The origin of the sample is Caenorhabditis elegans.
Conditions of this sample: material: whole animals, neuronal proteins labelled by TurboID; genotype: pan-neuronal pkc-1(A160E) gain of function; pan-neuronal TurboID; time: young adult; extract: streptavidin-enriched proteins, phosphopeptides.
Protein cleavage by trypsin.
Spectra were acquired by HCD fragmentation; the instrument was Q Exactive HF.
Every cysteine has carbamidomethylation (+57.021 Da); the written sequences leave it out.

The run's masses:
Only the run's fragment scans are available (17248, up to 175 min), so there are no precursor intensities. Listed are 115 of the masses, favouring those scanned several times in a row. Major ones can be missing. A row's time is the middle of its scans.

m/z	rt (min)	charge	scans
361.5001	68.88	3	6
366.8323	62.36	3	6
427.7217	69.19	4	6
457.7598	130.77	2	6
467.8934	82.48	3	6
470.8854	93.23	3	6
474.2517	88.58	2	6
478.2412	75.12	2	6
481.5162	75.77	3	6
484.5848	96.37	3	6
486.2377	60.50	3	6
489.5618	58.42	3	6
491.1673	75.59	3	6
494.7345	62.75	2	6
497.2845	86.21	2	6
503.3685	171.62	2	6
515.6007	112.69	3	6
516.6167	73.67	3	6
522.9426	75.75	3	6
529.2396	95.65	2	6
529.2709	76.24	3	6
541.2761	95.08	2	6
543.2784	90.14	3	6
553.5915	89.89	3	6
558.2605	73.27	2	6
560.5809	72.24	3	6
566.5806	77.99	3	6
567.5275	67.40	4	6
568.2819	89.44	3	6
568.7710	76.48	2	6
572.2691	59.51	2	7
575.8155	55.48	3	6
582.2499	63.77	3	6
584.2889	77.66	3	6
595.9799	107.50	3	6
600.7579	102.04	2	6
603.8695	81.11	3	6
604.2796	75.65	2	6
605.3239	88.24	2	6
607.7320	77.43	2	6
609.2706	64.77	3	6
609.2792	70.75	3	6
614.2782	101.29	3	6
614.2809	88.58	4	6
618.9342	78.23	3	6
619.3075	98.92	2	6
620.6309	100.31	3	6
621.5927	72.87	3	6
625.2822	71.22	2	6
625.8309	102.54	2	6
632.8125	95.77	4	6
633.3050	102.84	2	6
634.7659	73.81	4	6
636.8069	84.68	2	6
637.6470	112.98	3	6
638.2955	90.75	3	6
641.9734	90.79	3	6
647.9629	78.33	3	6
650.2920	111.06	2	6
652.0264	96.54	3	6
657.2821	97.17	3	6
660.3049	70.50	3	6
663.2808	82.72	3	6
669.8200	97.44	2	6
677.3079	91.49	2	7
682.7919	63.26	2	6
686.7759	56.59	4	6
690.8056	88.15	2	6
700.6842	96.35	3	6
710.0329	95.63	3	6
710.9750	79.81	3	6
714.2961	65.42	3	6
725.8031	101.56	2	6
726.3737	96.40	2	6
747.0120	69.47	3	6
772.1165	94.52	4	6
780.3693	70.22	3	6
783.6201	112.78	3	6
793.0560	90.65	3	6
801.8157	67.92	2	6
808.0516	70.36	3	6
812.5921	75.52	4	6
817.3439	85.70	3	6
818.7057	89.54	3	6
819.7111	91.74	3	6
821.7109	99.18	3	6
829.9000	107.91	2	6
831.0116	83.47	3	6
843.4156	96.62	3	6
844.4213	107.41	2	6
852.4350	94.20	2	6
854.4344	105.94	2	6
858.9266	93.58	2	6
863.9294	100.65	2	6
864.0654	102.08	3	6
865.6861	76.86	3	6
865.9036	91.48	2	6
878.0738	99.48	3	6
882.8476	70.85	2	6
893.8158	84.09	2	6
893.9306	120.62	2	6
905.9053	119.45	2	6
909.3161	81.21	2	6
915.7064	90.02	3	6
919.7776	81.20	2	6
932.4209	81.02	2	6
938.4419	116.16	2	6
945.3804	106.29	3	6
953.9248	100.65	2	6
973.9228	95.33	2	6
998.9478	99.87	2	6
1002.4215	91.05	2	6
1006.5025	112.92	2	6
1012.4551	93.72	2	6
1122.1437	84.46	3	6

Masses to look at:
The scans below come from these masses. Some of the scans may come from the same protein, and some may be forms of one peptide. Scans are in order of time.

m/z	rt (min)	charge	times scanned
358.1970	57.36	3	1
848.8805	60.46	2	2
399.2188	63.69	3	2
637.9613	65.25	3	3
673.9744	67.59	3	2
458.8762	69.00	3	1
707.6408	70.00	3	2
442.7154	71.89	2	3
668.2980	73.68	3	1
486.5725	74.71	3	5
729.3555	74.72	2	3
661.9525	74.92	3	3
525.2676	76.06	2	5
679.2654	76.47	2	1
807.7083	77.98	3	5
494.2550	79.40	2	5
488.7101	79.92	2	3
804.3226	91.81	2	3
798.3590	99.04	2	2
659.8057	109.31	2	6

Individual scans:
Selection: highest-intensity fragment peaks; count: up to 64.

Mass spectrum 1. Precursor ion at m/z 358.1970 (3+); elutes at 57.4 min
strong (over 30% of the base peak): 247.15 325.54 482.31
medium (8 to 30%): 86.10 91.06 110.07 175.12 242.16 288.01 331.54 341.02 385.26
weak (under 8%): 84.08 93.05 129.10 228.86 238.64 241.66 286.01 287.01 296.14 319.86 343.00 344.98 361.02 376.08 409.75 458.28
Peptide: RPRT[+79.9663]PPLR (0.99)
Ion assignments:
m/z 86.10: immonium L/I
m/z 175.12: y1
m/z 241.66: y4^2
m/z 247.15: b4-98^2
m/z 296.14: b4^2
m/z 325.54: p-98^3
m/z 385.26: y3
m/z 409.75: y7-98^2
m/z 482.31: y4

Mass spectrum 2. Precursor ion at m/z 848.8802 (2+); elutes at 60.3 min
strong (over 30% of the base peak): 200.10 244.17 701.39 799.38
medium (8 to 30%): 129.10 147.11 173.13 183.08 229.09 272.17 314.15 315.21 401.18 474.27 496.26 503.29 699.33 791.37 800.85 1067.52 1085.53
Peptide: AQNSLNNSS[+79.9663]PTSTAPK (0.75); AQNSLNNS[+79.9663]SPTSTAPK (0.20)
Too few site-determining ions to place the modification firmly.
Ion assignments under the best match:
m/z 129.10: y1-18
m/z 147.11: y1
m/z 183.08: b2-17
m/z 200.10: b2
m/z 244.17: y2
m/z 314.15: b3
m/z 315.21: y3
m/z 401.18: b4
m/z 496.26: b5-18
m/z 503.29: y5
m/z 701.39: y7
m/z 1085.53: y11-98

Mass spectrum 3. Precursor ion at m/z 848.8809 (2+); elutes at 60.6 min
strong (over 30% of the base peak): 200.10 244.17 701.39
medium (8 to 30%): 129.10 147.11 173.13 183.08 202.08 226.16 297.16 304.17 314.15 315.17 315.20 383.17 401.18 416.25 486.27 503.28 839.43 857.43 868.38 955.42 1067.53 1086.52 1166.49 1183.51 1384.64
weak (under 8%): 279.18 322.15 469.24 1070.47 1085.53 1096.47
Peptide: AQNSLNNSS[+79.9663]PTSTAPK (0.95); AQNSLNNS[+79.9663]SPTSTAPK (0.05)
Too few site-determining ions to place the modification firmly.
Ion assignments under the best match:
m/z 129.10: y1-18
m/z 147.11: y1
m/z 183.08: b2-17
m/z 200.10: b2
m/z 202.08: internal NS
m/z 226.16: y2-18
m/z 244.17: y2
m/z 297.16: internal NSL-18
m/z 314.15: b3
m/z 315.17: internal NSL
m/z 315.20: y3
m/z 383.17: b4-18
m/z 401.18: b4
m/z 416.25: y4
m/z 503.28: y5
m/z 701.39: y7
m/z 857.43: y9-98
m/z 955.42: y9
m/z 1085.53: y11-98
m/z 1086.52: y11-98 13C
m/z 1183.51: y11

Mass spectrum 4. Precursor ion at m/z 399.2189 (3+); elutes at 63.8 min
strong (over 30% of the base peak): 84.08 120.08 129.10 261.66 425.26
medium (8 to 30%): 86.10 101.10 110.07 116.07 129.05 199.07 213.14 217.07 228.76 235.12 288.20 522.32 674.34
Peptide: STEKLDPHLR (0.90)
Ion assignments:
m/z 84.08: immonium K-17
m/z 86.10: immonium L/I
m/z 110.07: immonium H
m/z 213.14: y3^2
m/z 235.12: internal PH
m/z 261.66: y4^2
m/z 288.20: y2
m/z 425.26: y3
m/z 522.32: y4
m/z 674.34: b6

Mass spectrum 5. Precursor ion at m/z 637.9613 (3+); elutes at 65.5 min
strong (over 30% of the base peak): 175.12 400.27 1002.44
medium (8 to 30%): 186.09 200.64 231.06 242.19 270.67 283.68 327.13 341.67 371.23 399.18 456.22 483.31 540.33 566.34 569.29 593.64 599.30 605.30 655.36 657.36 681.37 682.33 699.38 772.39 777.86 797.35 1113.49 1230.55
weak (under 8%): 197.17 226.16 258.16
Peptide: KLETNADDDLDTT[+79.9663]PKR (0.98)
Ion assignments:
m/z 175.12: y1
m/z 186.09: internal NA
m/z 200.64: y3^2
m/z 226.16: internal PK
m/z 231.06: internal DD
m/z 242.19: b2
m/z 341.67: y5^2
m/z 371.23: b3
m/z 399.18: y6^2
m/z 400.27: y3
m/z 483.31: y4-98
m/z 569.29: b5-17
m/z 605.30: p-98^3
m/z 657.36: b6
m/z 682.33: y5
m/z 699.38: y6-98
m/z 772.39: b7
m/z 1002.44: b9
m/z 1230.55: b11

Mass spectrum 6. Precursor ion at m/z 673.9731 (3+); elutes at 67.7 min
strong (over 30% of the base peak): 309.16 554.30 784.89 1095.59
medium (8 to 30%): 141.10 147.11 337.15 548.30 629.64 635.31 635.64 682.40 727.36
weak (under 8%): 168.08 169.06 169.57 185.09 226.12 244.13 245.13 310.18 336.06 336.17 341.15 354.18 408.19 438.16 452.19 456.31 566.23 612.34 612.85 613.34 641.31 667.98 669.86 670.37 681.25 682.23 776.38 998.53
Peptide: QGS[+79.9663]VDDDKPSTQKPFYK (0.99)
Ion assignments:
m/z 147.11: y1
m/z 168.08: b2-18
m/z 169.06: b2-17
m/z 185.09: internal PS
m/z 244.13: internal DK
m/z 245.13: internal PF
m/z 310.18: y2
m/z 336.06: b3-17
m/z 354.18: b4-98
m/z 408.19: internal PFY
m/z 548.30: y9^2
m/z 554.30: y4
m/z 612.34: y10^2
m/z 612.85: y10^2 13C
m/z 613.34: y10^2 13C2
m/z 641.31: p-98^3
m/z 667.98: p-18^3
m/z 669.86: y11^2
m/z 682.40: y5
m/z 727.36: y12^2
m/z 776.38: y13-17^2
m/z 784.89: y13^2
m/z 998.53: y8
m/z 1095.59: y9

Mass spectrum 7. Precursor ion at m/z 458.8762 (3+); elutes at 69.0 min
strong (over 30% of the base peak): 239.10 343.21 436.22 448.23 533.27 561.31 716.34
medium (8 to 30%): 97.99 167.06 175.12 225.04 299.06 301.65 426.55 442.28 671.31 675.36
Peptide: RGSFLNS[+79.9663]PSSSR (0.99)
Ion assignments:
m/z 175.12: y1
m/z 301.65: y6-98^2
m/z 436.22: y4
m/z 448.23: b4
m/z 533.27: y5
m/z 561.31: b5
m/z 675.36: b6
m/z 716.34: y7-98

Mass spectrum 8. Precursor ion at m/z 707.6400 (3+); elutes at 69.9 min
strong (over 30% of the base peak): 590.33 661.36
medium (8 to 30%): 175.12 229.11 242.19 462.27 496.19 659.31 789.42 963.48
Peptide: IKS[+79.9663]PVES[+79.9663]PCSSQAGASSLR (0.85)
Ion assignments:
m/z 175.12: y1
m/z 242.19: b2
m/z 462.27: y4
m/z 590.33: y6
m/z 661.36: y7
m/z 789.42: y8
m/z 963.48: y10

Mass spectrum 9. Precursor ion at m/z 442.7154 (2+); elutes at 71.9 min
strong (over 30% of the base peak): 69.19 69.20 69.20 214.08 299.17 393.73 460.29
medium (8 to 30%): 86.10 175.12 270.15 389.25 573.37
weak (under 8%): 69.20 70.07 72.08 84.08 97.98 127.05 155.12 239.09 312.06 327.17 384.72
Peptide: S[+79.9663]GSIATLR (0.80); SGS[+79.9663]IATLR (0.15)
Too few site-determining ions to place the modification firmly.
Ion assignments under the best match:
m/z 86.10: immonium L/I
m/z 127.05: b2-98
m/z 175.12: y1
m/z 214.08: b3-98
m/z 312.06: b3
m/z 327.17: b4-98
m/z 389.25: y3
m/z 393.73: p-98^2
m/z 460.29: y4
m/z 573.37: y5

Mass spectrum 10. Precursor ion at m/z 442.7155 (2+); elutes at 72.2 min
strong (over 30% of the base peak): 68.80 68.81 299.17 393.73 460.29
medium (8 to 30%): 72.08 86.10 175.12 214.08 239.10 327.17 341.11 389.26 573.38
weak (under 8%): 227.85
Peptide: S[+79.9663]GSIATLR (0.55); SGS[+79.9663]IATLR (0.45)
Too few site-determining ions to place the modification firmly.
Ion assignments under the best match:
m/z 86.10: immonium L/I
m/z 175.12: y1
m/z 214.08: b3-98
m/z 327.17: b4-98
m/z 389.26: y3
m/z 393.73: p-98^2
m/z 460.29: y4
m/z 573.38: y5

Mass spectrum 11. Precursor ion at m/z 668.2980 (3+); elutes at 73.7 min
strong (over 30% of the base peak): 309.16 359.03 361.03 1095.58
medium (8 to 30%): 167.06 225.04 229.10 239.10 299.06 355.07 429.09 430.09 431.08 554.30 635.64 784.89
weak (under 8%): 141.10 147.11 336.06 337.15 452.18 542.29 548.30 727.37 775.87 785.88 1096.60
Compared with scan 6, this peptide measures about 17.03 Da lighter. The peaks in common include that scan's y1, y4, y9, y9^2, y12^2 and y13^2.
Peptide: [-17.0265]-QGS[+79.9663]VDDDKPSTQKPFYK (0.90)
Ion assignments:
m/z 147.11: y1
m/z 336.06: b3
m/z 337.15: b4-98
m/z 452.18: b5-98
m/z 548.30: y9^2
m/z 554.30: y4
m/z 635.64: p-98^3
m/z 727.37: y12^2
m/z 775.87: y13-18^2
m/z 784.89: y13^2
m/z 1095.58: y9

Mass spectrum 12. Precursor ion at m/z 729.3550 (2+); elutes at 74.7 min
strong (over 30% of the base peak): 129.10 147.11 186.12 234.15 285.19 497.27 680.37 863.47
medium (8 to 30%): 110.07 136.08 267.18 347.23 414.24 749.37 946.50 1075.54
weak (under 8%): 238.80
Peptide: GKVET[+79.9663]PQQYLSK (0.99)
Ion assignments:
m/z 129.10: y1-18
m/z 136.08: immonium Y
m/z 147.11: y1
m/z 186.12: b2
m/z 234.15: y2
m/z 267.18: b3-18
m/z 285.19: b3
m/z 347.23: y3
m/z 414.24: b4
m/z 497.27: b5-98
m/z 680.37: p-98^2
m/z 863.47: y7
m/z 946.50: y8-98
m/z 1075.54: y9-98

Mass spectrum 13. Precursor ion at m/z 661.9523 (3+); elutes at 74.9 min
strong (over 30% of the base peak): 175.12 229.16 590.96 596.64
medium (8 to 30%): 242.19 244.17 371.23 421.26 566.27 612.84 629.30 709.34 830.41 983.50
Peptide: KLES[+79.9663]AQSADS[+79.9663]EEKFVR (0.35); KLES[+79.9663]AQS[+79.9663]ADSEEKFVR (0.25); KLESAQS[+79.9663]ADS[+79.9663]EEKFVR (0.25)
Too few site-determining ions to place the modification firmly.
Ion assignments under the best match:
m/z 175.12: y1
m/z 242.19: b2
m/z 371.23: b3
m/z 421.26: y3
m/z 629.30: p-98^3

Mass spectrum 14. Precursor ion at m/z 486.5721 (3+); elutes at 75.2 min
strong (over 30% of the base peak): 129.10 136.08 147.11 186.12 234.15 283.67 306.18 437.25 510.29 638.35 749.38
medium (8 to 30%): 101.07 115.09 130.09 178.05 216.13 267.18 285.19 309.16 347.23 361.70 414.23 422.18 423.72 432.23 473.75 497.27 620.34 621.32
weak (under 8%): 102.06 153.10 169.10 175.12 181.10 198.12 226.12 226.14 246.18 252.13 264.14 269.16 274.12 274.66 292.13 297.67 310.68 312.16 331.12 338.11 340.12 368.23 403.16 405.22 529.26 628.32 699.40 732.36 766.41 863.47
Same neutral mass as scan 12, at another charge and at about the same time. Recurring here: scan 12's b2, b3, b4, y1, y2, y3 and y7.
Peptide: GKVET[+79.9663]PQQYLSK (0.99)
Ion assignments:
m/z 101.07: immonium Q
m/z 102.06: immonium E
m/z 129.10: y1-18
m/z 130.09: y1-17
m/z 136.08: immonium Y
m/z 147.11: y1
m/z 169.10: b2-17
m/z 186.12: b2
m/z 198.12: internal PQ-28
m/z 216.13: y2-18
m/z 226.12: internal PQ
m/z 234.15: y2
m/z 264.14: internal QY-28
m/z 267.18: b3-18
m/z 285.19: b3
m/z 292.13: internal QY
m/z 297.67: b6-98^2
m/z 310.68: y5-18^2
m/z 347.23: y3
m/z 361.70: b7-98^2
m/z 405.22: internal QYL
m/z 414.23: b4
m/z 423.72: y7-17^2
m/z 432.23: y7^2
m/z 473.75: y8-98^2
m/z 497.27: b5-98
m/z 510.29: y4
m/z 620.34: y5-18
m/z 621.32: y5-17
m/z 638.35: y5
m/z 749.38: y6-17
m/z 766.41: y6
m/z 863.47: y7

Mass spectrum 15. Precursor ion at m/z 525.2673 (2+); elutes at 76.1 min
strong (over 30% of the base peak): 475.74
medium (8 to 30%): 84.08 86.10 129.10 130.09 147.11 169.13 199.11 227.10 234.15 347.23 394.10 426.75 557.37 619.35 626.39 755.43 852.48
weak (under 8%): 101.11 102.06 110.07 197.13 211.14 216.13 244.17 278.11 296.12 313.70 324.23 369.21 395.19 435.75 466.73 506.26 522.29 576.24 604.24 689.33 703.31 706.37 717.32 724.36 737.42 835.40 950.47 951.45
Peptide: VPES[+79.9663]PLLSK (0.99)
Ion assignments:
m/z 84.08: immonium K-17
m/z 86.10: immonium L/I
m/z 101.11: immonium K
m/z 102.06: immonium E
m/z 129.10: y1-18
m/z 130.09: y1-17
m/z 147.11: y1
m/z 169.13: a2
m/z 197.13: b2
m/z 199.11: internal PE-28
m/z 211.14: internal PL
m/z 216.13: y2-18
m/z 227.10: internal PE
m/z 234.15: y2
m/z 313.70: y6-98^2
m/z 324.23: internal PLL
m/z 347.23: y3
m/z 394.10: internal PES[+79.9663]
m/z 395.19: b4-98
m/z 426.75: y8-98^2
m/z 466.73: y8-18^2
m/z 475.74: y8^2
m/z 557.37: y5
m/z 604.24: internal PES[+79.9663]PL
m/z 626.39: y6-98
m/z 703.31: b6
m/z 717.32: internal PES[+79.9663]PLL
m/z 724.36: y6
m/z 755.43: y7-98
m/z 835.40: y7-18
m/z 852.48: y8-98
m/z 950.47: y8

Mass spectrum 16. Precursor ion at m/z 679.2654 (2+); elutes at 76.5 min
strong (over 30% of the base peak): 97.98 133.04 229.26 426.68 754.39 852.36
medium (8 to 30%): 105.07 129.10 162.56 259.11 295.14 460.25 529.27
Peptide: [-17.0265]-QFSCPQS[+79.9663]PTSR (0.90)
Ion assignments:
m/z 133.04: immonium C(cam)
m/z 259.11: b2
m/z 426.68: y7^2
m/z 460.25: y4
m/z 529.27: y5-98
m/z 754.39: y7-98
m/z 852.36: y7

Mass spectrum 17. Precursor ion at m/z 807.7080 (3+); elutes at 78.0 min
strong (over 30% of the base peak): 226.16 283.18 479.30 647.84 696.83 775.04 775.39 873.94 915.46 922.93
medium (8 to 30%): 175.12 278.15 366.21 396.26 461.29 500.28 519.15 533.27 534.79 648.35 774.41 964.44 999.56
Peptide: IGPKT[+79.9663]PPEEPES[+79.9663]PKQIEQTR (0.90)
Ion assignments:
m/z 175.12: y1
m/z 226.16: internal PK
m/z 283.18: internal GPK
m/z 396.26: b4
m/z 479.30: b5-98
m/z 500.28: y8^2
m/z 533.27: y4
m/z 534.79: y9-98^2
m/z 647.84: y11-98^2
m/z 696.83: y11^2
m/z 774.41: y6
m/z 775.04: p-98^3
m/z 873.94: y15-98^2
m/z 922.93: y15^2
m/z 964.44: y16-98^2
m/z 999.56: y8

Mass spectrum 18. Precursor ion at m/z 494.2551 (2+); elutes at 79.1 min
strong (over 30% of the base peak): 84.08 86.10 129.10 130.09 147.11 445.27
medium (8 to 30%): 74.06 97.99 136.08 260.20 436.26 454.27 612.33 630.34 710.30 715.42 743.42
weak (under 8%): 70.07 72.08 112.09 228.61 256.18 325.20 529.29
Peptide: no peptide assigned

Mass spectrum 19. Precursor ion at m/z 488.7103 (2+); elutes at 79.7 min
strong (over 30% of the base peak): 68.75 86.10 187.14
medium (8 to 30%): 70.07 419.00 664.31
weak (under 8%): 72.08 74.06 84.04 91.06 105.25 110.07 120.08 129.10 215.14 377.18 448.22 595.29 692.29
Peptide: TLS[+79.9663]FASDR (0.98)
Ion assignments:
m/z 74.06: a1
m/z 86.10: immonium L/I
m/z 120.08: immonium F
m/z 187.14: a2
m/z 215.14: b2
m/z 377.18: y3
m/z 448.22: y4
m/z 595.29: y5
m/z 664.31: y6-98

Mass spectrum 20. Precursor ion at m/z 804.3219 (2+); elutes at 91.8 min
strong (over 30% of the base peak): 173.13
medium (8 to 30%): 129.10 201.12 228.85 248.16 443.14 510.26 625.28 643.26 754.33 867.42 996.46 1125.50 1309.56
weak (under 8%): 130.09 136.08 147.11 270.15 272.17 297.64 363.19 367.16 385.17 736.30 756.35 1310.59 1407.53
Peptide: TVS[+79.9663]DEEIEDFDTK (0.99)
Ion assignments:
m/z 129.10: y1-18
m/z 130.09: y1-17
m/z 147.11: y1
m/z 173.13: a2
m/z 201.12: b2
m/z 248.16: y2
m/z 270.15: b3-98
m/z 363.19: y3
m/z 385.17: b4-98
m/z 510.26: y4
m/z 625.28: y5
m/z 643.26: b6-98
m/z 754.33: y6
m/z 756.35: b7-98
m/z 867.42: y7
m/z 996.46: y8
m/z 1125.50: y9
m/z 1309.56: y11-98
m/z 1407.53: y11

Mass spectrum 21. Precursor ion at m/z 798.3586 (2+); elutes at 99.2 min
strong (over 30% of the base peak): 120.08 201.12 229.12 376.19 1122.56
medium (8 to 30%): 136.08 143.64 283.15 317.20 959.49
Peptide: DIFYS[+79.9663]GSTTNIAAR (0.50); DIFYSGS[+79.9663]TTNIAAR (0.20); DIFYSGST[+79.9663]TNIAAR (0.10); DIFYSGSTT[+79.9663]NIAAR (0.10)
Too few site-determining ions to place the modification firmly.
Ion assignments under the best match:
m/z 120.08: immonium F
m/z 136.08: immonium Y
m/z 201.12: a2
m/z 229.12: b2
m/z 317.20: y3
m/z 376.19: b3
m/z 959.49: y10-98
m/z 1122.56: y11-98

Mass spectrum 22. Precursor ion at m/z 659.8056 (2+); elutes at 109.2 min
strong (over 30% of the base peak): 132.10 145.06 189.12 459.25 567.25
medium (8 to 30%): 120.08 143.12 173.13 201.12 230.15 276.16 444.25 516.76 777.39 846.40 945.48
Peptide: SLNHDPLS[+79.9663]VSGI (0.99)
Ion assignments:
m/z 132.10: y1
m/z 145.06: internal SG
m/z 173.13: a2
m/z 189.12: y2
m/z 201.12: b2
m/z 276.16: y3
m/z 444.25: y5-98
m/z 516.76: b10-98^2
m/z 567.25: b5
m/z 777.39: b7
m/z 846.40: b8-98
m/z 945.48: b9-98

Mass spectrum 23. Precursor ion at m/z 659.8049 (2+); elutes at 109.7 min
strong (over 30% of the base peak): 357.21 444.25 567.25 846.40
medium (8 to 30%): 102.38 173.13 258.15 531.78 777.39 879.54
Peptide: SLNHDPLSVS[+79.9663]GI (0.65); SLNHDPLS[+79.9663]VSGI (0.25)
Too few site-determining ions to place the modification firmly.
Ion assignments under the best match:
m/z 173.13: a2
m/z 258.15: y3-98
m/z 357.21: y4-98
m/z 444.25: y5-98
m/z 567.25: b5
m/z 777.39: b7
m/z 846.40: b8-18

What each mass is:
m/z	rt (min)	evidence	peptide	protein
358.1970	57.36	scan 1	RPRT[+79.9663]PPLR	WW domain-binding protein 11 (H2L0D2)
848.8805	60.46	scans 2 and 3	AQNSLNNSS[+79.9663]PTSTAPK (site uncertain)	WW domain-binding protein 11 (H2L0D2)
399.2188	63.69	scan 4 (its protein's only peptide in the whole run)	STEKLDPHLR	ctps-1 (rests on one peptide)
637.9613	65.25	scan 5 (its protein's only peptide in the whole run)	KLETNADDDLDTT[+79.9663]PKR	gfi-2 (rests on one peptide)
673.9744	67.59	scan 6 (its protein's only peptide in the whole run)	QGS[+79.9663]VDDDKPSTQKPFYK	rrf-2 (rests on one peptide)
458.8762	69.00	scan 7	RGSFLNS[+79.9663]PSSSR	glb-22
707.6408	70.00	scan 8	IKS[+79.9663]PVES[+79.9663]PCSSQAGASSLR	ceh-44
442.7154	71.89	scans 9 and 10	S[+79.9663]GSIATLR (site uncertain)	glb-22
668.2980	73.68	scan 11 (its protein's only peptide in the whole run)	[-17.0265]-QGS[+79.9663]VDDDKPSTQKPFYK	rrf-2 (rests on one peptide)
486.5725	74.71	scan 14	GKVET[+79.9663]PQQYLSK	mct-3
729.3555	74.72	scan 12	GKVET[+79.9663]PQQYLSK	mct-3
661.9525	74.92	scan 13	KLES[+79.9663]AQSADS[+79.9663]EEKFVR (site uncertain)	AMPK1_CBM domain-containing protein (H2L049)
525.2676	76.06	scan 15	VPES[+79.9663]PLLSK	mct-3
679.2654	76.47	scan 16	[-17.0265]-QFSCPQS[+79.9663]PTSR	WW domain-binding protein 11 (H2L0D2)
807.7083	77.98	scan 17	IGPKT[+79.9663]PPEEPES[+79.9663]PKQIEQTR	WW domain-binding protein 11 (H2L0D2)
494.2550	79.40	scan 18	no label	-
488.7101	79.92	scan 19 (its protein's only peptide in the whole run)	TLS[+79.9663]FASDR	twk-13 (rests on one peptide)
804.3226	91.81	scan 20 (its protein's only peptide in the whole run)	TVS[+79.9663]DEEIEDFDTK	spat-3 (rests on one peptide)
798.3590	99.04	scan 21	DIFYS[+79.9663]GSTTNIAAR (site uncertain)	mct-3
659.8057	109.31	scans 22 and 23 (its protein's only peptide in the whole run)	SLNHDPLS[+79.9663]VSGI	pmr-1 (rests on one peptide)

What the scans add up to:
- Scans 1, 2, 3, 16 and 17: 4 peptides of WW domain-binding protein 11 (CELE_H28G03.2, H2L0D2). These scans cover residues 120-139, 171-178, 181-191 and 509-524 of its 548 residues.
- Scans 7, 9 and 10: 2 peptides of GLOBIN domain-containing protein (glb-22, H9G343). These scans cover residues 144-151 and 243-254 of its 331 residues.
- Scans 12, 14, 15 and 21: 3 peptides of Major facilitator superfamily (MFS) profile domain-containing protein (mct-3, Q93896). These scans cover residues 245-253, 301-314 and 336-347 of its 596 residues.